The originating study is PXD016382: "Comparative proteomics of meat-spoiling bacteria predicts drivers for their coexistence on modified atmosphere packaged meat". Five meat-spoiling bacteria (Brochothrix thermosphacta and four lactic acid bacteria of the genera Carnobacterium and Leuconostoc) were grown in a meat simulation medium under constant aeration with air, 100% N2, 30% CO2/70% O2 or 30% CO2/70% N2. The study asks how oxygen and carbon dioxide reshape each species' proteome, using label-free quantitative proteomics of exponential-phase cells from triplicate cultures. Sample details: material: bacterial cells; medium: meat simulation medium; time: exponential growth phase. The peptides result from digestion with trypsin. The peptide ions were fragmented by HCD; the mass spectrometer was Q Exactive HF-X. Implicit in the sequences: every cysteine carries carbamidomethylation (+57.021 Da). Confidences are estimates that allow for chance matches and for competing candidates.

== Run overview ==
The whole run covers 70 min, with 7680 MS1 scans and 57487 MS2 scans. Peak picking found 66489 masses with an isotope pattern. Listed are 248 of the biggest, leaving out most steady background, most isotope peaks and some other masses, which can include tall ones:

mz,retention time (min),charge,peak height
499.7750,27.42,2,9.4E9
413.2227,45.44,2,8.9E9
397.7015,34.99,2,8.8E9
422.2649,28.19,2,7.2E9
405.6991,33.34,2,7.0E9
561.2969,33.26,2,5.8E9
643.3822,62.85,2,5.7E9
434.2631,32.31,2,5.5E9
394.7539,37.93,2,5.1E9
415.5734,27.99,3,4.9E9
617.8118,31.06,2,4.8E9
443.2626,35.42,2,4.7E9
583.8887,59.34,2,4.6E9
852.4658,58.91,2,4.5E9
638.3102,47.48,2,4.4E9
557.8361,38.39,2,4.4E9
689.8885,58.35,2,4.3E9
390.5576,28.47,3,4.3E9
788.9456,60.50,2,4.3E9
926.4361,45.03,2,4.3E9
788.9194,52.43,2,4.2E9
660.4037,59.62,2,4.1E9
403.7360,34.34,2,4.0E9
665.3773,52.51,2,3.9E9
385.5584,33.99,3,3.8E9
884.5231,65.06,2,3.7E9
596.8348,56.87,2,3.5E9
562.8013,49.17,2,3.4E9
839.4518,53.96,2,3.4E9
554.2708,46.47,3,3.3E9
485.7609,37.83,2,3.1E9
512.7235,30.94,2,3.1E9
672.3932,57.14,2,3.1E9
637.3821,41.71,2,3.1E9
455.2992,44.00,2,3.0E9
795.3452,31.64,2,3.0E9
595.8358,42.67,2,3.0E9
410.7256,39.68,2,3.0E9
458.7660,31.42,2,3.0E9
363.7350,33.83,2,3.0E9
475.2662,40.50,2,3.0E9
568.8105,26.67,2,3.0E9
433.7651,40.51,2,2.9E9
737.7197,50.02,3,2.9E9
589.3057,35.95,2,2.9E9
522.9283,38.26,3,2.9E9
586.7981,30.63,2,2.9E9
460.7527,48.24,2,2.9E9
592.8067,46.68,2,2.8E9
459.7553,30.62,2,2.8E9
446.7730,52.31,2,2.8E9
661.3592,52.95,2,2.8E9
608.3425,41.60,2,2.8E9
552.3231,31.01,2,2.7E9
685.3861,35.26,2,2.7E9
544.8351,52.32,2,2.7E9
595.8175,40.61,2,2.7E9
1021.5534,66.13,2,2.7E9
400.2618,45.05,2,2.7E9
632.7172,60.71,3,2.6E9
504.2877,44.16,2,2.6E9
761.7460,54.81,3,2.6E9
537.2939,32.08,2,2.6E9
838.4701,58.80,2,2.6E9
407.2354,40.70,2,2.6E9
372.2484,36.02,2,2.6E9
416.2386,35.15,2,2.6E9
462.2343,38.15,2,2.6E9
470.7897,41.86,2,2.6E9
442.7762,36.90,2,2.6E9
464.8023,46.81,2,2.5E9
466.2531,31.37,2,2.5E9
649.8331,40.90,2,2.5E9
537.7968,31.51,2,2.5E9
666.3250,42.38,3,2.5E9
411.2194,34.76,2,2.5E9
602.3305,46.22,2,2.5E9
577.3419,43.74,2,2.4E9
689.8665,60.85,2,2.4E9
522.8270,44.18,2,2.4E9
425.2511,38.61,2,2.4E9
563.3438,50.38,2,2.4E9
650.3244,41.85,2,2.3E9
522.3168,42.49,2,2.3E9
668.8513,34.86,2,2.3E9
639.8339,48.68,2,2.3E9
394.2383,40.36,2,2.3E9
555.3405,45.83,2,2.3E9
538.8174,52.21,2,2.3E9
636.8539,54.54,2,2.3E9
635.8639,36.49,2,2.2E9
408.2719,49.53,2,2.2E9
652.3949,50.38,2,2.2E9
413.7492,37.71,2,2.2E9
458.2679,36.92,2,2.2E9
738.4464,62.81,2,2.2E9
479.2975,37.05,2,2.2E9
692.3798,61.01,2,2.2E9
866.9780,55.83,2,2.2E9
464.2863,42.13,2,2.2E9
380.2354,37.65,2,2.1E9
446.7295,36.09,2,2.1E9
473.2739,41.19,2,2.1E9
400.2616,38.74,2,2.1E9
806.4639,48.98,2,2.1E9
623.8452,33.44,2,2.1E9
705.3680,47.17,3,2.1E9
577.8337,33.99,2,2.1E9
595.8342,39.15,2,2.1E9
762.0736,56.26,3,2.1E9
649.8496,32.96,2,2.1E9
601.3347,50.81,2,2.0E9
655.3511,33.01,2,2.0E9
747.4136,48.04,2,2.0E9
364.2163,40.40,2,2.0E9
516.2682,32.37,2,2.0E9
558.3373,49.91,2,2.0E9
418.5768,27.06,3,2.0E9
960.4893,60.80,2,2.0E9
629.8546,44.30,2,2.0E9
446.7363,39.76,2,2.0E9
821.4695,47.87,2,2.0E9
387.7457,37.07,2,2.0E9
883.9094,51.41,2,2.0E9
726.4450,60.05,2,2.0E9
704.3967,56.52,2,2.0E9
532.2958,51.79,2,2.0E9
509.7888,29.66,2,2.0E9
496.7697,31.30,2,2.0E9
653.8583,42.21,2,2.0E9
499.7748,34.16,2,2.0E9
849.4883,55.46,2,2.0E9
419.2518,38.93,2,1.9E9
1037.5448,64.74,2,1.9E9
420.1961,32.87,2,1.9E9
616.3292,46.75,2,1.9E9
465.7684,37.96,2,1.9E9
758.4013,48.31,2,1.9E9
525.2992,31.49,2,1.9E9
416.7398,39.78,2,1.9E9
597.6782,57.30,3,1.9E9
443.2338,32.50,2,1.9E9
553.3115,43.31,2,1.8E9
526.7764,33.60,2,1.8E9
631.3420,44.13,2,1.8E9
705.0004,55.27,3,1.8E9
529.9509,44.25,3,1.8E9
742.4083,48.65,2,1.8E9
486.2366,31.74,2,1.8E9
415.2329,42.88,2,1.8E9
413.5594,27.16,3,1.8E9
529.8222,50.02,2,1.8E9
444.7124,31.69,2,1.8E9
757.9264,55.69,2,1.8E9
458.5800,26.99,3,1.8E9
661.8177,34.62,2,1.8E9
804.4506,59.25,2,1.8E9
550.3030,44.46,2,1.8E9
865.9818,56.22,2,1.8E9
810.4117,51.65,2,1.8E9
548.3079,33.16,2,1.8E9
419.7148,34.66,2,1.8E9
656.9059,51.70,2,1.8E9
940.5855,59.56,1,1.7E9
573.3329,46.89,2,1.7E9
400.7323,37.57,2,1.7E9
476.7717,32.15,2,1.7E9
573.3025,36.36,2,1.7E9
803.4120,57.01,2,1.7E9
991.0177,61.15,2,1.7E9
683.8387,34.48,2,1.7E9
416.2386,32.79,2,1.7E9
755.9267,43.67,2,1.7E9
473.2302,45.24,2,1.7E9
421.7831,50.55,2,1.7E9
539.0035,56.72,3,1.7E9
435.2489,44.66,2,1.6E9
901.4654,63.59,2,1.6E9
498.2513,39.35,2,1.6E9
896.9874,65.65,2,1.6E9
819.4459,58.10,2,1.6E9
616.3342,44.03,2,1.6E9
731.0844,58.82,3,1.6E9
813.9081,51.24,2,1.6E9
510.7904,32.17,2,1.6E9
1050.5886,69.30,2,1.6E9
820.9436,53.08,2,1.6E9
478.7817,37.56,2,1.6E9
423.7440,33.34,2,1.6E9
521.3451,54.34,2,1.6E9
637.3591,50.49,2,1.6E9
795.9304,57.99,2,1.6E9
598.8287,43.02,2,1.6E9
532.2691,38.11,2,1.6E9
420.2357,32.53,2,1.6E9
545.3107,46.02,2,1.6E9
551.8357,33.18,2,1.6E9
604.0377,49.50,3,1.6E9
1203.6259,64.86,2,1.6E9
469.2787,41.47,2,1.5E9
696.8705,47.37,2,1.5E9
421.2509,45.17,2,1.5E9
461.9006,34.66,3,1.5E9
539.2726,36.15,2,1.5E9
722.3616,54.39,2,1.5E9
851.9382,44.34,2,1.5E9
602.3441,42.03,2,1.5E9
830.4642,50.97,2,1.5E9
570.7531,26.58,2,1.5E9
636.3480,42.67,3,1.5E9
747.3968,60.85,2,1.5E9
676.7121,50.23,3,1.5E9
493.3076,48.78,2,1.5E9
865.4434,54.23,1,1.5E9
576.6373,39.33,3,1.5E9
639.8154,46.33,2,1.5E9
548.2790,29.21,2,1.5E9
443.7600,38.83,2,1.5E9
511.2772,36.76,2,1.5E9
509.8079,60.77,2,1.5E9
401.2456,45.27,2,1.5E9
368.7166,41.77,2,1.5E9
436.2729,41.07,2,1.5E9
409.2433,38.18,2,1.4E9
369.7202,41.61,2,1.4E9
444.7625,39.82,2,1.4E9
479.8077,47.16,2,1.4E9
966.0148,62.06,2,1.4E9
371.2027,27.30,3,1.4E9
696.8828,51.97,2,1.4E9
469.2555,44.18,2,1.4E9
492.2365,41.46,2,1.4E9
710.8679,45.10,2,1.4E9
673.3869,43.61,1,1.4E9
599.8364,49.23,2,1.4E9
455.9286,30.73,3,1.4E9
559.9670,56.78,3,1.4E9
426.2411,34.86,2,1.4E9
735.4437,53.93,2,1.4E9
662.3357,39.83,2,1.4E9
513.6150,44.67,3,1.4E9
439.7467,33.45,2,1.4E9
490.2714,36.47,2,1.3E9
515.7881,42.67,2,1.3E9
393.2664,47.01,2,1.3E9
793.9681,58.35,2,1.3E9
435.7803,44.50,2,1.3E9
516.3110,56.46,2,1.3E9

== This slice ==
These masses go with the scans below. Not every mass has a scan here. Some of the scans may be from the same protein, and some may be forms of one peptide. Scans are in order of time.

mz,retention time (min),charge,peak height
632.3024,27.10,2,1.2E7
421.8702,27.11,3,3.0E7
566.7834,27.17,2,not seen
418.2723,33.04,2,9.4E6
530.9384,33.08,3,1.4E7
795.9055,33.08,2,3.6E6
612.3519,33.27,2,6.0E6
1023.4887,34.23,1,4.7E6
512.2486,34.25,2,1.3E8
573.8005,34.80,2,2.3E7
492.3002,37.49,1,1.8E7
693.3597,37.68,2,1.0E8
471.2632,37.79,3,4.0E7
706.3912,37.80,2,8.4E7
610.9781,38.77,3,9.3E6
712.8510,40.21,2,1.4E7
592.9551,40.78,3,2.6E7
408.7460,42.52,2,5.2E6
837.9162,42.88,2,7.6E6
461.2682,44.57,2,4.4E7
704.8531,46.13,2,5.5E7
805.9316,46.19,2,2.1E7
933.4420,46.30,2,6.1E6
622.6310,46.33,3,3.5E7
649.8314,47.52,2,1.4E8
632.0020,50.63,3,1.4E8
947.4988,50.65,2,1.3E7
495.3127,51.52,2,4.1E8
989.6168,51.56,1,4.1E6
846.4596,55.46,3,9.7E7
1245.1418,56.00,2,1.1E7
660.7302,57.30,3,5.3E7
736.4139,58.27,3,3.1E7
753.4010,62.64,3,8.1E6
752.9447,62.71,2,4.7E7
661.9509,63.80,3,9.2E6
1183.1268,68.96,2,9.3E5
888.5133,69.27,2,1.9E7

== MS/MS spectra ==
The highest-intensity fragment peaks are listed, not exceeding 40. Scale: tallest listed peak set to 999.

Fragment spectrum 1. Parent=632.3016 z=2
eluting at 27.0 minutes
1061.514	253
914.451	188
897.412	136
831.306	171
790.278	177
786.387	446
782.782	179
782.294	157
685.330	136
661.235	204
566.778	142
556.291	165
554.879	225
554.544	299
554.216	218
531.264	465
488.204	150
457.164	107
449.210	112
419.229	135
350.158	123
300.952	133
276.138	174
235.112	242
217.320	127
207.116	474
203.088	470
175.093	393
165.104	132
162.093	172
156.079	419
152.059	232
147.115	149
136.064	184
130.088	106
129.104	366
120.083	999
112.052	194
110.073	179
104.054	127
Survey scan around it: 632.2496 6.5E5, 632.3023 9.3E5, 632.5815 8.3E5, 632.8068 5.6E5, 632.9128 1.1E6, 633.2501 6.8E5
Peptide: MAFQTEHSNAK [almost certain]
Protein: Phage major tail protein, TP901-1 family (BTBSAS_20276, A0A1D2KIC1)
Explained peaks:
- Imm-M, 104.054
- Imm-H, 110.073
- Imm-F, 120.083
- y1-H2O, 129.104
- y1-NH3, 130.088
- y1, 147.115
- a2, 175.093
- b2, 203.088
- internal FQ, 276.138
- b3, 350.158
- y4, 419.229
- y8-NH3++, 449.210
- y9++, 531.264
- y5, 556.291
- y10++, 566.778
- y6, 685.330
- y7, 786.387
- y8-NH3, 897.412
- y8, 914.451
- y9, 1061.514

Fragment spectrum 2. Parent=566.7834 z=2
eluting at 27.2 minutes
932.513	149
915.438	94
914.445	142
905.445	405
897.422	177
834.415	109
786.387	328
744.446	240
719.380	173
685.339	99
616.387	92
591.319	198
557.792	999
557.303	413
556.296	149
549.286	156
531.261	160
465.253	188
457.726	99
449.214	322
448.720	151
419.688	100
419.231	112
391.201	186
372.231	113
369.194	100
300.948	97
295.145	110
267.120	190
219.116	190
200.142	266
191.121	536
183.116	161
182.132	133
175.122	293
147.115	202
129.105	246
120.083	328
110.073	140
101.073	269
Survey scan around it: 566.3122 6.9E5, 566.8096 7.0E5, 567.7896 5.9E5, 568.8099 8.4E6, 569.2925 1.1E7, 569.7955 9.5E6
Compared with scan 1, the neutral mass is about 131.04 Da lighter. Recurring here: scan 1's y1, y4, y5, y6, y7, y8 and y9++. Moved by the same mass: scan 1's b3 to 219.116 (b2 here).
Peptide: AFQTEHSNAK [almost certain]
Protein: Phage major tail protein, TP901-1 family (BTBSAS_20276, A0A1D2KIC1)
Explained peaks:
- Imm-Q, 101.073
- Imm-H, 110.073
- Imm-F, 120.083
- y1-H2O, 129.105
- y1, 147.115
- a2, 191.121
- y2-H2O, 200.142
- b2, 219.116
- y4, 419.231
- y8-H2O++, 448.720
- y8-NH3++, 449.214
- y8++, 457.726
- y9++, 531.261
- y5, 556.296
- y6, 685.339
- y7, 786.387
- y8-NH3, 897.422
- y8, 914.445

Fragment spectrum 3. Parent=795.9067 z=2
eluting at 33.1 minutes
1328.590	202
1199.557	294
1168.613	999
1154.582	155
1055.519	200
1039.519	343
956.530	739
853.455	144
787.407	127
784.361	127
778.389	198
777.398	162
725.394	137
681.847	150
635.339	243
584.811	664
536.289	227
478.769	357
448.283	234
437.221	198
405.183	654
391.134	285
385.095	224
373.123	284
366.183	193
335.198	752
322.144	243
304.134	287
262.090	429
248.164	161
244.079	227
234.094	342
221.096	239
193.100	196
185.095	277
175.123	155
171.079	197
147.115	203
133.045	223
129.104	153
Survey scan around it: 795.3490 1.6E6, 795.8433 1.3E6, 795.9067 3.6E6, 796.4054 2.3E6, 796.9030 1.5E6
Peptide: GYTTPDPDEAQIKR [highly likely]
Protein: DeoR/GlpR transcriptional regulator (fruR, A0A1D2KVH2)
Explained peaks:
- y1, 175.123
- a2, 193.100
- b2, 221.096
- b3-H2O, 304.134
- b3, 322.144
- b4-H2O, 405.183
- y8++, 478.769
- y9++, 536.289
- y10++, 584.811
- y11++, 635.339
- y8, 956.530
- y10, 1168.613

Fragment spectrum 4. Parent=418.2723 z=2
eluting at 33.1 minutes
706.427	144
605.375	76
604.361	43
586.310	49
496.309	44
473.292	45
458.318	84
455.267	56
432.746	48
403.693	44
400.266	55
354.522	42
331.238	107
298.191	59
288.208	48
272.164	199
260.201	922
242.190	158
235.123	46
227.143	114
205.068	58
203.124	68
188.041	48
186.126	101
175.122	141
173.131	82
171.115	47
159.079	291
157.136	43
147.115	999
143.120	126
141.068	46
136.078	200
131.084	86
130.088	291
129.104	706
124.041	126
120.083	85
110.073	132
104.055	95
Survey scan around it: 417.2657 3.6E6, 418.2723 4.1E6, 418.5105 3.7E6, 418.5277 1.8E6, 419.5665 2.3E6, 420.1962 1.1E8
Peptide: not identified

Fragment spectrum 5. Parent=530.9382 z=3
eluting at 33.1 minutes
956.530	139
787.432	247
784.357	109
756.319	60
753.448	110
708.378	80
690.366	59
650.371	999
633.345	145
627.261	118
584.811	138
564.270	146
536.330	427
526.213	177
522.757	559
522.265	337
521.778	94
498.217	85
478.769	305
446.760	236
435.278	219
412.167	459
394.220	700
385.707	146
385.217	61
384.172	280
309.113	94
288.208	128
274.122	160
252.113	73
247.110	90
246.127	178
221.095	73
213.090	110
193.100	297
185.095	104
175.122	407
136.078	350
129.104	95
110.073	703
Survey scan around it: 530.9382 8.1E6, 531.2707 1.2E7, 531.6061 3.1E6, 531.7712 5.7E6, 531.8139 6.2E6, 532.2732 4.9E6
Same neutral mass as scan 3, in a different charge state and at about the same time. Shared peaks include that scan's b2, y1, y8, y8++ and y10++.
Peptide: GYTTPDPDEAQIKR [highly likely]
Protein: DeoR/GlpR transcriptional regulator (fruR, A0A1D2KVH2)
Explained peaks:
- Imm-Y, 136.078
- y1, 175.122
- a2, 193.100
- b2, 221.095
- y8++, 478.769
- y10++, 584.811
- y8, 956.530

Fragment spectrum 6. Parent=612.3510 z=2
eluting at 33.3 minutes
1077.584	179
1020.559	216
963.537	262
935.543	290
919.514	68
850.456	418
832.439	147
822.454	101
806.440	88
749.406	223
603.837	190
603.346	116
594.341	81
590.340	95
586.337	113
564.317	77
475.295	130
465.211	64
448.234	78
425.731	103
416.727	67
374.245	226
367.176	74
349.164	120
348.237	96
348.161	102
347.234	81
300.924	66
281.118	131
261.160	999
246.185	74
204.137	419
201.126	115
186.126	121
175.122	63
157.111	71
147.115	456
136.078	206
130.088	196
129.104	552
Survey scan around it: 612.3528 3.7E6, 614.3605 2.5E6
Peptide: RNITTYTIGGK [almost certain]
Protein: DeoR/GlpR transcriptional regulator (fruR, A0A1D2KVH2)
Explained peaks:
- y1-H2O, 129.104
- y1-NH3, 130.088
- Imm-Y, 136.078
- y1, 147.115
- y2-H2O, 186.126
- y2, 204.137
- y3, 261.160
- y4, 374.245
- b7-H2O++, 416.727
- b7++, 425.731
- y5, 475.295
- b5, 586.337
- precursor-H2O++, 603.346
- precursor-NH3++, 603.837
- b6, 749.406
- y8-H2O, 822.454
- b7-H2O, 832.439
- b7, 850.456
- a8, 935.543
- b8, 963.537
- b9, 1020.559
- b10, 1077.584

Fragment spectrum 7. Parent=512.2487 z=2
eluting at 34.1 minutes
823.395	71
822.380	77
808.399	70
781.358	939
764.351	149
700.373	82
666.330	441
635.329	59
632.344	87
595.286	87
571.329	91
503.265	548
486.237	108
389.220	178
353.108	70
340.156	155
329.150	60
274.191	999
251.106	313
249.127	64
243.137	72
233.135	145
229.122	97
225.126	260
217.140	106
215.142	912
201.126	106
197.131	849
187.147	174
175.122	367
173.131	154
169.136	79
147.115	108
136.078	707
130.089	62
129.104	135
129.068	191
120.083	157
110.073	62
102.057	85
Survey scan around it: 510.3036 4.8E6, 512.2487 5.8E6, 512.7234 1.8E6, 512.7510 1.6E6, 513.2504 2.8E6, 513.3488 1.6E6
Peptide: EIDYNDVR [almost certain]
Protein: Serine hydroxymethyltransferase (glyA, A0A1D2KDI9)
Explained peaks:
- a1, 102.057
- Imm-Y, 136.078
- y1, 175.122
- internal ID-CO, 201.126
- a2, 215.142
- b2-H2O, 225.126
- internal ID, 229.122
- b2, 243.137
- y2, 274.191
- internal NDV, 329.150
- b3-H2O, 340.156
- y3, 389.220
- y4-NH3, 486.237
- y4, 503.265
- y5, 666.330
- y6, 781.358

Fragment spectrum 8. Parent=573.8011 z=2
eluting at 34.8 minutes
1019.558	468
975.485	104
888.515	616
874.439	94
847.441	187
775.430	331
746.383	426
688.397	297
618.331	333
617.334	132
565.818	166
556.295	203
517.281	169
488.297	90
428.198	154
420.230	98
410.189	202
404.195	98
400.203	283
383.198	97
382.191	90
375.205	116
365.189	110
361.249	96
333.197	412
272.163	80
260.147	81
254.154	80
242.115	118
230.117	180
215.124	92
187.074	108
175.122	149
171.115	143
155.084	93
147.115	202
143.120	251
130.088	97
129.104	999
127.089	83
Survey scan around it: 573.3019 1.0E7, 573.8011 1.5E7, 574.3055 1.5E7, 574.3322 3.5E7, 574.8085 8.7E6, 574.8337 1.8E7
Peptide: EGLTQTINDR [more likely than not]; or GLTQEELAER with an M+1 precursor [less likely]
Protein: YcxB-like protein domain-containing protein (BTBSAS_100010, A0A2X0S337), if the peptide is right
Explained peaks (best match):
- y1, 175.122
- b2, 187.074
- a3, 272.163
- y6-NH3++, 365.189
- b4-H2O, 383.198
- y3, 404.195
- y4, 517.281
- y5, 618.331
- y7, 847.441
Probable second peptide in the scan: KMLSPTETLK, 2+, precursor 574.33. Ions: y1 147.115, b2 260.147, y3 361.249, y6 688.397, y7 775.430, y8 888.515, y9 1019.558

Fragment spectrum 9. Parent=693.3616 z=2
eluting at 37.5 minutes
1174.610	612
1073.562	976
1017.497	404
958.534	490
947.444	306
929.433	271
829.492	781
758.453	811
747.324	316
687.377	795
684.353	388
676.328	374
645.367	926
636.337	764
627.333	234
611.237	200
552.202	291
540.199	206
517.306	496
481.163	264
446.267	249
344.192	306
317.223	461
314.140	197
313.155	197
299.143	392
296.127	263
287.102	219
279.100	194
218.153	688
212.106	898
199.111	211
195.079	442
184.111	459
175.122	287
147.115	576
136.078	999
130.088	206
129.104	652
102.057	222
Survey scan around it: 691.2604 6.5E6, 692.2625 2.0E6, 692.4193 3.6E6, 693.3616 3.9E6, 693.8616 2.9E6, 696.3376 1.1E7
Peptide: NPTDEAIQAEVAK [almost certain]
Protein: Serine hydroxymethyltransferase (glyA, A0A1D2KDI9)
Explained peaks:
- Imm-E, 102.057
- y1-H2O, 129.104
- y1-NH3, 130.088
- y1, 147.115
- a2, 184.111
- b2-NH3, 195.079
- internal PT, 199.111
- b2, 212.106
- y2, 218.153
- b3-NH3, 296.127
- b3, 313.155
- internal PTD, 314.140
- y3, 317.223
- y4, 446.267
- y5, 517.306
- b5-NH3, 540.199
- b6-NH3, 611.237
- y12-H2O++, 627.333
- y12++, 636.337
- y6, 645.367
- precursor-H2O++, 684.353
- y7, 758.453
- y8, 829.492
- y9, 958.534
- y10, 1073.562
- y11, 1174.610

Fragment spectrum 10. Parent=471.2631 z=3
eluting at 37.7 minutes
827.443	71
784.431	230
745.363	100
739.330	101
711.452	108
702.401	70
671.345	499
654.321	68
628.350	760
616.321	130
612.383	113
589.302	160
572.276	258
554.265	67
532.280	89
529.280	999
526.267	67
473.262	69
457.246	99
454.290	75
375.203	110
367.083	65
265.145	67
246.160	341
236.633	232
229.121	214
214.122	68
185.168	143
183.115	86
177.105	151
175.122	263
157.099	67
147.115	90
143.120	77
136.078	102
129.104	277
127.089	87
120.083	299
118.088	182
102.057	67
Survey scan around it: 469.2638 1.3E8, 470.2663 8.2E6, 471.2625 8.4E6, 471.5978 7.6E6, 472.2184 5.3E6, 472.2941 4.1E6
Peptide: DKNVDVIVGPEAR [almost certain]
Protein: Adenine phosphoribosyltransferase (apt, A0A1D2L5C2)
Explained peaks:
- Imm-E, 102.057
- internal VG-CO, 129.104
- internal VG, 157.099
- y1, 175.122
- internal NV, 214.122
- y4++, 236.633
- y2, 246.160
- y5++, 265.145
- y3, 375.203
- b4, 457.246
- y5, 529.280
- b5-H2O, 554.265
- b5, 572.276
- y6, 628.350
- b6-NH3, 654.321
- b6, 671.345
- b7, 784.431

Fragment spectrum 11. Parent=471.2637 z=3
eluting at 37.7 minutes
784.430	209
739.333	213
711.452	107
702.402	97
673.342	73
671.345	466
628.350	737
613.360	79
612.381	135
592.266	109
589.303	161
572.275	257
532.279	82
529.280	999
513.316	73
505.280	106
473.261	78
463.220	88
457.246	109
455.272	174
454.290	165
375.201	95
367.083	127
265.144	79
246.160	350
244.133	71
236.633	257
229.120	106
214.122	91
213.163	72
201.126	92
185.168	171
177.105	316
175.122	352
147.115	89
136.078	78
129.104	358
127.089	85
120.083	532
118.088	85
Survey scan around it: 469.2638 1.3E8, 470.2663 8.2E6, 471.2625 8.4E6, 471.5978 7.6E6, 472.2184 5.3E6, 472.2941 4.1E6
The same precursor as scan 10 and at about the same time. The peaks in common include scan 10's b7, y1, y2, y3, y4++, y5, y5++ and y6.
Peptide: DKNVDVIVGPEAR [almost certain]
Protein: Adenine phosphoribosyltransferase (apt, A0A1D2L5C2)
Explained peaks:
- y1, 175.122
- internal VI-CO, 185.168
- internal VI, 213.163
- internal NV, 214.122
- y4++, 236.633
- b2, 244.133
- y2, 246.160
- y5++, 265.144
- y3, 375.201
- b4, 457.246
- y5, 529.280
- b5, 572.275
- y6, 628.350
- b6, 671.345
- b7, 784.430

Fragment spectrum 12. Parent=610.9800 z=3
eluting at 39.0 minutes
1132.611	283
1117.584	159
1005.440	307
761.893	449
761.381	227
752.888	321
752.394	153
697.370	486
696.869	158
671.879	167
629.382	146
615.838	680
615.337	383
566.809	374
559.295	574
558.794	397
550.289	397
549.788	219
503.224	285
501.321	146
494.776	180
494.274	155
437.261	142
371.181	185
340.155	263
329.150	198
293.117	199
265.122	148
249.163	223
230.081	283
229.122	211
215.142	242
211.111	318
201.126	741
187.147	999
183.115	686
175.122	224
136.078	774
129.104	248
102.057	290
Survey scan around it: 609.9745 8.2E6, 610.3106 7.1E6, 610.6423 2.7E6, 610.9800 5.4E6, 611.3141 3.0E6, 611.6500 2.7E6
Peptide: NDVCPLPLSSTENTKR [highly likely]
Protein: YcxB-like protein domain-containing protein (BTBSAS_100010, A0A2X0S337)
Explained peaks:
- Imm-E, 102.057
- y1, 175.122
- b2, 230.081
- b3, 329.150
- y10++, 566.809
- y12++, 671.879
- y10, 1132.611

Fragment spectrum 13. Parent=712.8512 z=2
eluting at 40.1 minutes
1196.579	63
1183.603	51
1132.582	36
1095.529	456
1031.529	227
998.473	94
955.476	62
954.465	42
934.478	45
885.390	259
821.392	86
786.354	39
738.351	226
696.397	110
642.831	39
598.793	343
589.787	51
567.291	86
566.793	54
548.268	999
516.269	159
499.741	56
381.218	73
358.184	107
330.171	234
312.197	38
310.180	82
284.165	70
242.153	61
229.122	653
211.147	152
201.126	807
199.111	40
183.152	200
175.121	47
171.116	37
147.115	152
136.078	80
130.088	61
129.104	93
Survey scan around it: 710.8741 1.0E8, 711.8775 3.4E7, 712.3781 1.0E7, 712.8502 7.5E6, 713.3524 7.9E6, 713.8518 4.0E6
Peptide: DITPLM[Oxidation]GNGEAYK [almost certain]
Protein: Adenine phosphoribosyltransferase (apt, A0A1D2L5C2)
Explained peaks:
- y1-H2O, 129.104
- y1-NH3, 130.088
- Imm-Y, 136.078
- y1, 147.115
- internal TP-CO, 171.116
- internal PL-CO, 183.152
- internal TP, 199.111
- a2, 201.126
- internal PL, 211.147
- b2, 229.122
- y2, 310.180
- internal ITP, 312.197
- b3, 330.171
- internal PLM[Oxidation], 358.184
- y3, 381.218
- y9++, 499.741
- y10-CH4SO++, 516.269
- y10++, 548.268
- y11-CH4SO++, 566.793
- y5, 567.291
- y11-H2O++, 589.787
- y11++, 598.793
- y7, 738.351
- y8-CH4SO, 821.392
- y8, 885.390
- y9-CH4SO, 934.478
- y9, 998.473
- y10-CH4SO, 1031.529
- y10, 1095.529
- y11-CH4SO, 1132.582
- y11, 1196.579

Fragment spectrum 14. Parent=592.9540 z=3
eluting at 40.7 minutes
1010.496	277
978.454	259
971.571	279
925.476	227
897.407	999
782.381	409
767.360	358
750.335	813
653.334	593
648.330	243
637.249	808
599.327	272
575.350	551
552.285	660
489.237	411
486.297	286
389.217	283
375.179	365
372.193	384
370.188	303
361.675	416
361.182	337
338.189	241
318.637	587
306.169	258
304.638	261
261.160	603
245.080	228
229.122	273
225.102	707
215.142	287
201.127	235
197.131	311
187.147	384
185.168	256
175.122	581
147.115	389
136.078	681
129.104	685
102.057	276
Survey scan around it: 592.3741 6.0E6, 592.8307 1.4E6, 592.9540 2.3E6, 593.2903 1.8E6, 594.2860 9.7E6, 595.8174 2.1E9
Peptide: QLDHCLLDETYQNK [almost certain]
Protein: UDP-N-acetylglucosamine--N-acetylmuramyl-(pentapeptide) pyrophosphoryl-undecaprenol N-acetylglucosamine transferase (murG, A0A1D2JR26)
Explained peaks:
- Imm-E, 102.057
- y1-H2O, 129.104
- Imm-Y, 136.078
- y1, 147.115
- internal LD-CO, 201.127
- internal LD, 229.122
- internal DE, 245.080
- y2, 261.160
- b5-H2O++, 318.637
- y3-NH3, 372.193
- b6-H2O++, 375.179
- y3, 389.217
- b8-H2O++, 489.237
- y4, 552.285
- b5-NH3, 637.249
- y5, 653.334
- b6-NH3, 750.335
- b6, 767.360
- y6, 782.381
- y7, 897.407
- b8-NH3, 978.454
- y8, 1010.496

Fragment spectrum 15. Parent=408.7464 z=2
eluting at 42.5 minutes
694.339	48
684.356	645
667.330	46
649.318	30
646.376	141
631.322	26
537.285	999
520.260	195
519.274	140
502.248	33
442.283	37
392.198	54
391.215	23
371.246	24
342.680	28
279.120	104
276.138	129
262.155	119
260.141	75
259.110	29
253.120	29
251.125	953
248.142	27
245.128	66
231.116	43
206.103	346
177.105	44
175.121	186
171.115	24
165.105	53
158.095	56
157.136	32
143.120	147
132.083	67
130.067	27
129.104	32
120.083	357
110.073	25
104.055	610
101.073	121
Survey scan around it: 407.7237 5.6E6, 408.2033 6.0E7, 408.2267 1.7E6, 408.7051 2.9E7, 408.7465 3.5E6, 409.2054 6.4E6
Peptide: GIGFAPVR [about even]
Protein: Adenine phosphoribosyltransferase (apt, A0A1D2L5C2), if the peptide is right
Explained peaks:
- Imm-F, 120.083
- a2, 143.120
- y1-NH3, 158.095
- b2, 171.115
- y1, 175.121
- y3, 371.246
- y4, 442.283
- y6, 646.376

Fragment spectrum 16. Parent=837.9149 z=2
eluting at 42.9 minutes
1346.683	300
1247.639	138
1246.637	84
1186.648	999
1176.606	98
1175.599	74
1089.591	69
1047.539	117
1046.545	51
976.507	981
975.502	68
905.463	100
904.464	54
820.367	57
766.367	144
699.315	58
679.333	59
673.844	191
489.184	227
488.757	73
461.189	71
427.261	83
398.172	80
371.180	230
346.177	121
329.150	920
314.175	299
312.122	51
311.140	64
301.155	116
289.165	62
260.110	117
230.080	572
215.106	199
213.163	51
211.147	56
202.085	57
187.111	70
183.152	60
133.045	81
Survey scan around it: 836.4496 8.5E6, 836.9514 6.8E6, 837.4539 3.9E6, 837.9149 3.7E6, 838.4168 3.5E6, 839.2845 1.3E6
Relative to scan 12, this peptide measures about 156.10 Da lighter. Shared peaks include that scan's b2 and b3. Moved by the same mass, divided by the ion's charge: scan 12's y10 to 976.507 (y9 here), y10++ to 488.757 (y9++ here).
Peptide: NDVCPLPLSSTENTK [almost certain]
Protein: YcxB-like protein domain-containing protein (BTBSAS_100010, A0A2X0S337)
Explained peaks:
- Imm-C(cam), 133.045
- internal PL-CO, 183.152
- a2, 202.085
- internal PL, 211.147
- b2, 230.080
- internal VC, 260.110
- a3, 301.155
- b3-H2O, 311.140
- b3-NH3, 312.122
- b3, 329.150
- internal CPL, 371.180
- a4, 461.189
- y9++, 488.757
- b4, 489.184
- y12++, 673.844
- y6, 679.333
- b6, 699.315
- y7, 766.367
- y9, 976.507
- y10, 1089.591
- y11, 1186.648
- y12, 1346.683
Probable second peptide in the scan: DVVIAQAASTDAQINR, 2+, precursor 836.45. Ions: b2 215.106, y2 289.165, b3 314.175, b4 427.261, y8 904.464, y9 975.502

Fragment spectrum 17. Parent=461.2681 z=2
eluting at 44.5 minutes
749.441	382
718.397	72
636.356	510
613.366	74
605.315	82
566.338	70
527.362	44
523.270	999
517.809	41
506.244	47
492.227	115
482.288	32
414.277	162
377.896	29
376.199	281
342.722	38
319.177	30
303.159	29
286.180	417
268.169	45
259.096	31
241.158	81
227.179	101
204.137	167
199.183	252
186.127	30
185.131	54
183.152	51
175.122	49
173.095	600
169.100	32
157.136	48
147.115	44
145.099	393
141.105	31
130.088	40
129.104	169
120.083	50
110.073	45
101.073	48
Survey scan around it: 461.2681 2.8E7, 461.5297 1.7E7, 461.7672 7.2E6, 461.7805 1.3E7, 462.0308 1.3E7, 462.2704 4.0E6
Peptide: TALIFGGSR [almost certain]
Protein: UDP-N-acetylglucosamine--N-acetylmuramyl-(pentapeptide) pyrophosphoryl-undecaprenol N-acetylglucosamine transferase (murG, A0A1D2JR26)
Explained peaks:
- Imm-F, 120.083
- a2, 145.099
- internal AL-CO, 157.136
- b2, 173.095
- y1, 175.122
- internal AL, 185.131
- internal LI-CO, 199.183
- internal LI, 227.179
- b3-H2O, 268.169
- b3, 286.180
- y3, 319.177
- y4, 376.199
- y5-NH3, 506.244
- y5, 523.270
- y6, 636.356
- y7, 749.441

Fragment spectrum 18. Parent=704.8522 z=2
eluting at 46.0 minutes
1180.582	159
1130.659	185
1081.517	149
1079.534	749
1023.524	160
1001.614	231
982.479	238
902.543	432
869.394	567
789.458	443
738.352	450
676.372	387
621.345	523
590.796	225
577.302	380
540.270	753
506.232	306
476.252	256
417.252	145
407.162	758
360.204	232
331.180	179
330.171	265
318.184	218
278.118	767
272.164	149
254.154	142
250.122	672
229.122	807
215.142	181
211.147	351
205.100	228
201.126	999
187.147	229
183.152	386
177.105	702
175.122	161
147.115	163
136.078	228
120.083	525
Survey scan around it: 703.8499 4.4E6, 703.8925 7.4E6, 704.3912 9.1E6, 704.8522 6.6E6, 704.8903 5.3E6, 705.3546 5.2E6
Compared with scan 13, this peptide measures about 16.00 Da lighter. Shared peaks include that scan's b2, b3, y1 and y7. Shifted by that mass, divided by the ion's charge: scan 13's y8 to 869.394, y9 to 982.479, y10 to 1079.534, y10++ to 540.270, y11 to 1180.582.
Peptide: DITPLMGNGEAYK [almost certain]
Protein: Adenine phosphoribosyltransferase (apt, A0A1D2L5C2)
Explained peaks:
- Imm-Y, 136.078
- y1, 147.115
- a2, 201.126
- b2, 229.122
- b3, 330.171
- y10++, 540.270
- y11++, 590.796
- y7, 738.352
- y8, 869.394
- y9, 982.479
- y10, 1079.534
- b11-H2O, 1081.517
- y11, 1180.582
Probable second peptide in the scan: NYEVIIVTGTNGK, 2+, precursor 704.39. Ions: b2 278.118, y3 318.184, b3 407.162, y5 476.252, b4 506.232, y6 577.302, y7 676.372, y8 789.458, y9 902.543, y10 1001.614, y11 1130.659

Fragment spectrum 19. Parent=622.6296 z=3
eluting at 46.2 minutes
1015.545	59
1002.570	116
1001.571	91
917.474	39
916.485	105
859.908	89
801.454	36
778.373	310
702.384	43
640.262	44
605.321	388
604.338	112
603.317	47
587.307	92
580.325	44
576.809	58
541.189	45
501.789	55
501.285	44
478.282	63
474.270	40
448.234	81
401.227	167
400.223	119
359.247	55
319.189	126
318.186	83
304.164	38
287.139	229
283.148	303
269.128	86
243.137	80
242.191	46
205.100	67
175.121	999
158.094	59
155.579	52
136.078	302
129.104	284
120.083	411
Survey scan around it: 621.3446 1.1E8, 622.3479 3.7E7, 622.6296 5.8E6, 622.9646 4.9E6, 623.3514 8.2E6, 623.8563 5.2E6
Peptide: FYGGCEHVDVVEDIAR [almost certain]
Protein: Serine hydroxymethyltransferase (glyA, A0A1D2KDI9)
Explained peaks:
- Imm-F, 120.083
- Imm-Y, 136.078
- y1-NH3, 158.094
- y1, 175.121
- a2, 283.148
- y3, 359.247
- y7++, 401.227
- y4, 474.270
- y10++, 576.809
- y5, 603.317
- y6, 702.384
- y14++, 778.373
- y7, 801.454
- y15++, 859.908
- y8, 916.485
- y9, 1015.545

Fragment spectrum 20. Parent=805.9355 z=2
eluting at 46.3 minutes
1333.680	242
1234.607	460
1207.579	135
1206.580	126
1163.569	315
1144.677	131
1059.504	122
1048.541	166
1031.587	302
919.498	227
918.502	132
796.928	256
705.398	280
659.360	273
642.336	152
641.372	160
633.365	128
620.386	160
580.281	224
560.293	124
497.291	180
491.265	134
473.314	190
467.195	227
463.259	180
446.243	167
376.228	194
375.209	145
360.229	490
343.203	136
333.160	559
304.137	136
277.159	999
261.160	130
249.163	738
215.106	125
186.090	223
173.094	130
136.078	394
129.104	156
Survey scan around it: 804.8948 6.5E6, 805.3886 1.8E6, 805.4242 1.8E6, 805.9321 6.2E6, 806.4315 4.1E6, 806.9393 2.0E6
Peptide: EAEHILDAVGITTNK [almost certain]
Protein: Serine hydroxymethyltransferase (glyA, A0A1D2KDI9)
Explained peaks:
- y1-H2O, 129.104
- a2, 173.094
- y2, 261.160
- y4, 463.259
- b4, 467.195
- b5, 580.281
- y6, 633.365
- y12++, 641.372
- precursor-H2O++, 796.928
- y9, 918.502
- y10, 1031.587
- y11, 1144.677
Probable second peptide in the scan: YLVADEDVTLNTTR, 2+, precursor 805.42. Ions: b2 277.159, b3 376.228, y4 491.265, y6 705.398, y8 919.498, y9 1048.541, y10 1163.569, y11 1234.607, y12 1333.680

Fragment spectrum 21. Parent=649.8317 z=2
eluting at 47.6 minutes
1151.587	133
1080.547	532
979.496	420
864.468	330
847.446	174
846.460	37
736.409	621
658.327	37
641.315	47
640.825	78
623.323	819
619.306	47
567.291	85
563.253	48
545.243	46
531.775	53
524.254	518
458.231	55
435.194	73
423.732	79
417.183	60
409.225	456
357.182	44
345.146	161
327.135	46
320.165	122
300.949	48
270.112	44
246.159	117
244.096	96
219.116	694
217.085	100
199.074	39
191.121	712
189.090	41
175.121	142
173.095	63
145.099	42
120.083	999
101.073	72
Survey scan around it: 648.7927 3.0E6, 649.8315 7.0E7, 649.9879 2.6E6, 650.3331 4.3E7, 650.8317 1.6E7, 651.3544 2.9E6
Peptide: FATDQLVDYAR [almost certain]
Protein: Adenine phosphoribosyltransferase (apt, A0A1D2L5C2)
Explained peaks:
- Imm-Q, 101.073
- Imm-F, 120.083
- internal AT-CO, 145.099
- internal AT, 173.095
- y1, 175.121
- internal TD-CO, 189.090
- a2, 191.121
- internal TD-H2O, 199.074
- internal TD, 217.085
- b2, 219.116
- internal DQ, 244.096
- y2, 246.159
- b3, 320.165
- internal TDQ-H2O, 327.135
- internal TDQ, 345.146
- internal DQL, 357.182
- y3, 409.225
- b4-H2O, 417.183
- y7-H2O++, 423.732
- b4, 435.194
- internal TDQL, 458.231
- y4, 524.254
- y9-H2O++, 531.775
- b5-H2O, 545.243
- b5, 563.253
- y10-H2O++, 567.291
- y5, 623.323
- precursor-H2O++, 640.825
- precursor-NH3++, 641.315
- b6-H2O, 658.327
- y6, 736.409
- y7-H2O, 846.460
- y7-NH3, 847.446
- y7, 864.468
- y8, 979.496
- y9, 1080.547
- y10, 1151.587

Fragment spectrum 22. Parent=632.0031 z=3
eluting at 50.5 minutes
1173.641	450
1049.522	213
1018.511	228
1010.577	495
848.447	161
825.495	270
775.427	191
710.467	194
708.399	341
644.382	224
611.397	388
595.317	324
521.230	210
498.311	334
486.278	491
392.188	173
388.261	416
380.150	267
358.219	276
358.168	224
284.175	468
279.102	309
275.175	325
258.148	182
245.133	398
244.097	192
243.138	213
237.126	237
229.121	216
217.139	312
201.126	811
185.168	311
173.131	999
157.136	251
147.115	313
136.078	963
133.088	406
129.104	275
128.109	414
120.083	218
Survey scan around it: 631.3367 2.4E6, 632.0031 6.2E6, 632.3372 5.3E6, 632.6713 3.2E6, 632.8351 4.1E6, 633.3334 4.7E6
Peptide: VTYDLEYGQDVLTIHK [almost certain]
Protein: Adenine phosphoribosyltransferase (apt, A0A1D2L5C2)
Explained peaks:
- y1-H2O, 129.104
- Imm-Y, 136.078
- y1, 147.115
- a2, 173.131
- b2, 201.126
- internal DL, 229.121
- internal LE, 243.138
- internal QD, 244.097
- internal YD, 279.102
- y2, 284.175
- internal DLE, 358.168
- internal TYD, 380.150
- internal YDL, 392.188
- y4, 498.311
- internal YDLE, 521.230
- y5, 611.397
- y6, 710.467
- y7, 825.495
- y9, 1010.577
- y10, 1173.641

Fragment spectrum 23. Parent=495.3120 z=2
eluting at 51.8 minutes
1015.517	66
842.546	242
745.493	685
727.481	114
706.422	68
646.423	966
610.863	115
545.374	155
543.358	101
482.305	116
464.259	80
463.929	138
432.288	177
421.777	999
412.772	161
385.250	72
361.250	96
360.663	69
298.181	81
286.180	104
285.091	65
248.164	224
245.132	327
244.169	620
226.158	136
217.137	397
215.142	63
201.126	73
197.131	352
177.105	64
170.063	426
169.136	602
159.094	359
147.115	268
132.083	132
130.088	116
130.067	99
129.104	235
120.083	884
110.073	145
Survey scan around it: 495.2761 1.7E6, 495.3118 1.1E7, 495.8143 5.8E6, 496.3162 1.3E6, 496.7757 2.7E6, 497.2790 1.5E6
Peptide: FPVTIALTK [almost certain]
Protein: YcxB-like protein domain-containing protein (BTBSAS_100010, A0A2X0S337)
Explained peaks:
- Imm-F, 120.083
- y1-H2O, 129.104
- y1-NH3, 130.088
- y1, 147.115
- internal PV-CO, 169.136
- internal PV, 197.131
- internal VT, 201.126
- internal TI, 215.142
- a2, 217.137
- b2, 245.132
- y2, 248.164
- internal TIA, 286.180
- internal PVT, 298.181
- y3, 361.250
- internal VTIA, 385.250
- y8-H2O++, 412.772
- y8++, 421.777
- y4, 432.288
- internal PVTIA, 482.305
- y5, 545.374
- y6, 646.423
- y7-H2O, 727.481
- y7, 745.493
- y8, 842.546

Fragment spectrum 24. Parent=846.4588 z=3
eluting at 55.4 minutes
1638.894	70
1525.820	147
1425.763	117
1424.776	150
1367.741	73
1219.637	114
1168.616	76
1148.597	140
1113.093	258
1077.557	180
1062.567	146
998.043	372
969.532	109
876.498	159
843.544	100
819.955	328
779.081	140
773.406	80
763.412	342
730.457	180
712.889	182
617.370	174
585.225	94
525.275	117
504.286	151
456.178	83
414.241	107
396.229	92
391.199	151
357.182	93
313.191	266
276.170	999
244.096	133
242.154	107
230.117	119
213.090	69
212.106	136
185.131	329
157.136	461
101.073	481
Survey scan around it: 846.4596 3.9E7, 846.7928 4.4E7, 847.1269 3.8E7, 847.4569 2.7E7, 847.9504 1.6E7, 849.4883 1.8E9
Peptide: ALQTEGGEILTGGTDNHLLLLDTR [almost certain]
Protein: Serine hydroxymethyltransferase (glyA, A0A1D2KDI9)
Explained peaks:
- Imm-Q, 101.073
- a2, 157.136
- b2, 185.131
- internal QT-H2O, 212.106
- internal QT, 230.117
- internal LQ, 242.154
- internal EGG, 244.096
- y2, 276.170
- b3, 313.191
- internal GGEI, 357.182
- y3, 391.199
- b4-H2O, 396.229
- b4, 414.241
- y4, 504.286
- b5-H2O, 525.275
- y5, 617.370
- y13++, 712.889
- y6, 730.457
- y14++, 763.412
- y15++, 819.955
- y7, 843.544
- y16++, 876.498
- y18++, 969.532
- y19++, 998.043
- y20++, 1062.567
- y21++, 1113.093
- y22-NH3++, 1168.616
- y12, 1367.741
- y13, 1424.776
- y14, 1525.820
- y15, 1638.894

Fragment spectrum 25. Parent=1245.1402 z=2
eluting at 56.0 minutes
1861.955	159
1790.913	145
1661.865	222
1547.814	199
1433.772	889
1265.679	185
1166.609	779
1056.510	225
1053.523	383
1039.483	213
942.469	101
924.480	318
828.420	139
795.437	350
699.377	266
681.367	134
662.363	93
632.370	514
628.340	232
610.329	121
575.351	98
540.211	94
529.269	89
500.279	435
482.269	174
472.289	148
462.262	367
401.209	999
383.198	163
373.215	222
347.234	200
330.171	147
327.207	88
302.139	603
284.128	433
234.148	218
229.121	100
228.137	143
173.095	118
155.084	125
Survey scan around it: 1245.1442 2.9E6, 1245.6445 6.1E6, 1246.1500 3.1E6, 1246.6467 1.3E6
Peptide: ATEVVQAENNPAVLEEYGLDLSK [almost certain]
Protein: UDP-N-acetylglucosamine--N-acetylmuramyl-(pentapeptide) pyrophosphoryl-undecaprenol N-acetylglucosamine transferase (murG, A0A1D2JR26)
Explained peaks:
- b2-H2O, 155.084
- b2, 173.095
- internal VQ, 228.137
- internal EV, 229.121
- y2, 234.148
- b3-H2O, 284.128
- b3, 302.139
- internal VVQ, 327.207
- internal TEV, 330.171
- y3, 347.234
- a4, 373.215
- b4-H2O, 383.198
- b4, 401.209
- y4, 462.262
- b5-H2O, 482.269
- b5, 500.279
- y5, 575.351
- b6-H2O, 610.329
- b6, 628.340
- y6, 632.370
- b7-H2O, 681.367
- b7, 699.377
- y7, 795.437
- b8, 828.420
- y8, 924.480
- b9, 942.469
- b10-NH3, 1039.483
- y9, 1053.523
- b10, 1056.510
- y10, 1166.609
- y11, 1265.679
- y13, 1433.772
- y14, 1547.814
- y15, 1661.865
- y16, 1790.913
- y17, 1861.955

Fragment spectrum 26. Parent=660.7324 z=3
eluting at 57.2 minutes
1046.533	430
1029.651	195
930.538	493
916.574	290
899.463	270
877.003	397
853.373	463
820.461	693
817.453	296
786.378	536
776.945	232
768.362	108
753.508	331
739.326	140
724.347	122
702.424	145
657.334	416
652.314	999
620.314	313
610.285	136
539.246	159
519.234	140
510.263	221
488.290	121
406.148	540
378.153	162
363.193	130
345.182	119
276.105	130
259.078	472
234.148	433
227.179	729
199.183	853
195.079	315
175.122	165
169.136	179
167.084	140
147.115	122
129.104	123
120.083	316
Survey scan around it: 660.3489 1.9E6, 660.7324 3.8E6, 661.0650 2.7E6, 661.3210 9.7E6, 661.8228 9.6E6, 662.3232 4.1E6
Peptide: LLISGGGTGGHIYPALALIR with an M+1 precursor [highly likely]
Protein: UDP-N-acetylglucosamine--N-acetylmuramyl-(pentapeptide) pyrophosphoryl-undecaprenol N-acetylglucosamine transferase (murG, A0A1D2JR26)
Explained peaks:
- y1, 175.122
- a2, 199.183
- b2, 227.179
- y7, 753.508
- y16++, 776.945
- y17++, 820.461
- y18++, 877.003
- y8, 916.574
- y9, 1029.651

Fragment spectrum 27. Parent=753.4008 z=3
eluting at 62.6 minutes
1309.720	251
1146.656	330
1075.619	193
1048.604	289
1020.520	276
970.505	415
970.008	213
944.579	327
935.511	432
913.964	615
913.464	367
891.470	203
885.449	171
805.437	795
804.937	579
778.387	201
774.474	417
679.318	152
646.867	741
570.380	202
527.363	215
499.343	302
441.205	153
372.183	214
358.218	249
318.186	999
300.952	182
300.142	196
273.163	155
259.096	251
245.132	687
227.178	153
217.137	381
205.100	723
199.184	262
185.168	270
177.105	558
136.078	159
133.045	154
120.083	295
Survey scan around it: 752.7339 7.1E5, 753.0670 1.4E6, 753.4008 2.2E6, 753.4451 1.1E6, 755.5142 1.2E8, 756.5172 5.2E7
Peptide: GFIIGCPMAYAMGIGFAPVRK with an M+2 precursor [almost certain]
Protein: Adenine phosphoribosyltransferase (apt, A0A1D2L5C2)
Explained peaks:
- Imm-F, 120.083
- Imm-C(cam), 133.045
- Imm-Y, 136.078
- a2, 177.105
- internal II-CO, 199.184
- b2, 205.100
- internal II, 227.178
- internal PMA, 300.142
- b3, 318.186
- y4, 499.343
- y5, 570.380
- y7, 774.474
- y15++, 804.937
- y15++ isotope, 805.437
- y17++, 913.464
- y17++ isotope, 913.964
- y9, 944.579
- y18++, 970.008
- y18++ isotope, 970.505
- y10, 1075.619
- y11, 1146.656
- y12, 1309.720

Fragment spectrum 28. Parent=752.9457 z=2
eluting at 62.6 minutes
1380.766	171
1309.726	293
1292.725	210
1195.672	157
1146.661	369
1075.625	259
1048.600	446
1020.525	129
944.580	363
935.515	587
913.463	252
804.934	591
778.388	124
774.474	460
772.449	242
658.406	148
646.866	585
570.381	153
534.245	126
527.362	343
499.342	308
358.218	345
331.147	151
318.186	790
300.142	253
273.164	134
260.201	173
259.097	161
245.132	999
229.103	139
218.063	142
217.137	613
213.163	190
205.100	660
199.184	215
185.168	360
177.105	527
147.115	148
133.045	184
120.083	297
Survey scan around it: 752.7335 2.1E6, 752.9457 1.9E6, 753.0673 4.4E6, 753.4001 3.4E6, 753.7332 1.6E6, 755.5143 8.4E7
Peptide: IVPFIYNMPAVLK [almost certain]
Protein: UDP-N-acetylglucosamine--N-acetylmuramyl-(pentapeptide) pyrophosphoryl-undecaprenol N-acetylglucosamine transferase (murG, A0A1D2JR26)
Explained peaks:
- Imm-F, 120.083
- y1, 147.115
- a2, 185.168
- b2, 213.163
- y2, 260.201
- internal MPA, 300.142
- internal PFI, 358.218
- y5, 527.362
- y11++, 646.866
- y6, 658.406
- y7, 772.449
- y8, 935.515
- y9, 1048.600
- y10, 1195.672
- y11, 1292.725

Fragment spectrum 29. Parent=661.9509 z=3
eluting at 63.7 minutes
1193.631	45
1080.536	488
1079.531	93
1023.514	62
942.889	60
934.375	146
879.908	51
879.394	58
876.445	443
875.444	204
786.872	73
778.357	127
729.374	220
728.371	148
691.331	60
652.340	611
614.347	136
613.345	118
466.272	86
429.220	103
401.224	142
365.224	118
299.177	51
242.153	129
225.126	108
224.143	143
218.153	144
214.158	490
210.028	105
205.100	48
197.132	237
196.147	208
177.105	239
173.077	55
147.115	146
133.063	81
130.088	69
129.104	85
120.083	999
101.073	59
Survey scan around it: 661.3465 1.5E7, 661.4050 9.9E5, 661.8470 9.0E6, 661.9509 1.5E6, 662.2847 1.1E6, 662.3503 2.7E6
Peptide: unknown

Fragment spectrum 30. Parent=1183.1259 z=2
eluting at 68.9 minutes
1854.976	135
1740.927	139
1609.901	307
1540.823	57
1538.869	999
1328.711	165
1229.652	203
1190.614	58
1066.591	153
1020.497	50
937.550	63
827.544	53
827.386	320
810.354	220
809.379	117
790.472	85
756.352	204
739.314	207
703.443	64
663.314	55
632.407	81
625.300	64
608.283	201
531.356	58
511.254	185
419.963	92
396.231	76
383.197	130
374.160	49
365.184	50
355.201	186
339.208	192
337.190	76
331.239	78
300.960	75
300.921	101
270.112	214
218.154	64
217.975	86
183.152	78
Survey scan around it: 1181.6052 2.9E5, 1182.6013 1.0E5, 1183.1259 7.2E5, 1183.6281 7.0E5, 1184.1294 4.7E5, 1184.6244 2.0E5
Peptide: DGPLQNMAPIVYEFSATSIIAK [almost certain]
Protein: Phage major tail protein, TP901-1 family (BTBSAS_20276, A0A1D2KIC1)
Explained peaks:
- y2, 218.154
- b3, 270.112
- y3, 331.239
- internal PLQ, 339.208
- a4, 355.201
- b4-H2O, 365.184
- b4, 383.197
- internal GPLQ, 396.231
- b5, 511.254
- y5, 531.356
- b6-NH3, 608.283
- b6, 625.300
- y6, 632.407
- y7, 703.443
- b7-NH3, 739.314
- b7, 756.352
- y8, 790.472
- b8-H2O, 809.379
- b8-NH3, 810.354
- b8, 827.386
- y9, 937.550
- b10-NH3, 1020.497
- y10, 1066.591
- y11, 1229.652
- y12, 1328.711
- y14, 1538.869
- y15, 1609.901
- y16, 1740.927
- y17, 1854.976

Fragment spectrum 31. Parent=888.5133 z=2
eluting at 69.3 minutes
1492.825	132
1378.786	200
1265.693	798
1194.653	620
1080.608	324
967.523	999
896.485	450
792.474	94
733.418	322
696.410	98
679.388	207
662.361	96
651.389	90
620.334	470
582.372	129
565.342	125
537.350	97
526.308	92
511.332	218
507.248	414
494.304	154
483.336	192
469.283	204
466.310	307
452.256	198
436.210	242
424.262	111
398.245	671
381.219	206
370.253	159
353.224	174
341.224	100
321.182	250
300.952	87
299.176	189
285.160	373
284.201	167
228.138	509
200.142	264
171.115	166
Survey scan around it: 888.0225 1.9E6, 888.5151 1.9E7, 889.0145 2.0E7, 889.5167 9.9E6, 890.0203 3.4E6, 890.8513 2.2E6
Peptide: LGINLANIAYILADSSK [almost certain]
Protein: DeoR/GlpR transcriptional regulator (fruR, A0A1D2KVH2)
Explained peaks:
- b2, 171.115
- internal IN-CO, 200.142
- internal IN, 228.138
- b3, 284.201
- internal GIN, 285.160
- internal NLA, 299.176
- y3, 321.182
- internal INL, 341.224
- a4, 370.253
- b4-NH3, 381.219
- b4, 398.245
- y4, 436.210
- a5, 483.336
- b5-NH3, 494.304
- y5, 507.248
- b5, 511.332
- b6-NH3, 565.342
- b6, 582.372
- y6, 620.334
- b7-NH3, 679.388
- b7, 696.410
- y7, 733.418
- b8-NH3, 792.474
- y8, 896.485
- y9, 967.523
- y10, 1080.608
- y11, 1194.653
- y12, 1265.693
- y13, 1378.786
- y14, 1492.825

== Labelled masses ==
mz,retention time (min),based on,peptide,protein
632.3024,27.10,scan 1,MAFQTEHSNAK,"Phage major tail protein, TP901-1 family (A0A1D2KIC1)"
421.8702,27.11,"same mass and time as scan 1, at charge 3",MAFQTEHSNAK,"Phage major tail protein, TP901-1 family (A0A1D2KIC1)"
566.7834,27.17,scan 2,AFQTEHSNAK,"Phage major tail protein, TP901-1 family (A0A1D2KIC1)"
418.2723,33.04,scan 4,unassigned,-
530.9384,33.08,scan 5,GYTTPDPDEAQIKR,fruR
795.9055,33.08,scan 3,GYTTPDPDEAQIKR,fruR
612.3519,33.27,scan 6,RNITTYTIGGK,fruR
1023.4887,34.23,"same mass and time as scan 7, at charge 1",EIDYNDVR,glyA
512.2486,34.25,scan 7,EIDYNDVR,glyA
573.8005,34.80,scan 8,EGLTQTINDR (uncertain),"YcxB-like protein domain-containing protein (A0A2X0S337), if the peptide is right"
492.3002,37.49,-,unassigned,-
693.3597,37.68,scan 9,NPTDEAIQAEVAK,glyA
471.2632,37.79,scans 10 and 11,DKNVDVIVGPEAR,apt
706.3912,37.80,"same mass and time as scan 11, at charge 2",DKNVDVIVGPEAR,apt
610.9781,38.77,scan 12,NDVCPLPLSSTENTKR,YcxB-like protein domain-containing protein (A0A2X0S337)
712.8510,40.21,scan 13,DITPLM[Oxidation]GNGEAYK,apt
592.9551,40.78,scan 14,QLDHCLLDETYQNK,murG
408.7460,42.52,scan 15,GIGFAPVR (uncertain),"apt, if the peptide is right"
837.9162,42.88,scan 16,NDVCPLPLSSTENTK,YcxB-like protein domain-containing protein (A0A2X0S337)
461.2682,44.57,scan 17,TALIFGGSR,murG
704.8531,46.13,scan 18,DITPLMGNGEAYK,apt
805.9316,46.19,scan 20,EAEHILDAVGITTNK,glyA
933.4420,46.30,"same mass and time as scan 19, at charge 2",FYGGCEHVDVVEDIAR,glyA
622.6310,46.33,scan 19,FYGGCEHVDVVEDIAR,glyA
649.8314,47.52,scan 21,FATDQLVDYAR,apt
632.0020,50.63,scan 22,VTYDLEYGQDVLTIHK,apt
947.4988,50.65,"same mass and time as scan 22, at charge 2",VTYDLEYGQDVLTIHK,apt
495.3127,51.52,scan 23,FPVTIALTK,YcxB-like protein domain-containing protein (A0A2X0S337)
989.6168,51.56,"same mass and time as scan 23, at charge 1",FPVTIALTK,YcxB-like protein domain-containing protein (A0A2X0S337)
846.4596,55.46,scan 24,ALQTEGGEILTGGTDNHLLLLDTR,glyA
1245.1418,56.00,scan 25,ATEVVQAENNPAVLEEYGLDLSK,murG
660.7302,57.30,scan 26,LLISGGGTGGHIYPALALIR with an M+1 precursor,murG
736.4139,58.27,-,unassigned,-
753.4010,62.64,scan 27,GFIIGCPMAYAMGIGFAPVRK with an M+2 precursor,apt
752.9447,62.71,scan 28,IVPFIYNMPAVLK,murG
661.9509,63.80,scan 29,unassigned,-
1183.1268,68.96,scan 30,DGPLQNMAPIVYEFSATSIIAK,"Phage major tail protein, TP901-1 family (A0A1D2KIC1)"
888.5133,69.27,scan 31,LGINLANIAYILADSSK,fruR

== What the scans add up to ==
- Scans 1, 2 and 30: 3 peptides of Phage major tail protein, TP901-1 family (BTBSAS_20276, A0A1D2KIC1). These scans cover residues 28-38 and 49-70 of its 174 residues.
- Scans 3, 5, 6 and 31: 3 peptides of DeoR/GlpR transcriptional regulator (fruR, A0A1D2KVH2). These scans cover residues 132-142 and 179-209 of its 248 residues.
- Scans 7, 9, 19, 20 and 24: 5 peptides of Serine hydroxymethyltransferase (glyA, A0A1D2KDI9). These scans cover residues 60-75, 149-156, 295-318, 326-340 and 386-398 of its 411 residues.
- Scans 10, 11, 13, 18, 21, 22 and 27: 5 peptides of Adenine phosphoribosyltransferase (apt, A0A1D2L5C2). These scans cover residues 25-82 and 93-108 of its 173 residues. Scan 15 may belong here too.
- Scans 12, 16 and 23: 3 peptides of YcxB-like protein domain-containing protein (BTBSAS_100010, A0A2X0S337). These scans cover residues 93-101 and 136-151 of its 174 residues. Scan 8 may belong here too.
- Scans 14, 17, 25, 26 and 28: 5 peptides of UDP-N-acetylglucosamine--N-acetylmuramyl-(pentapeptide) pyrophosphoryl-undecaprenol N-acetylglucosamine transferase (murG, A0A1D2JR26). These scans cover residues 3-22, 165-187, 189-197, 246-258 and 324-337 of its 363 residues.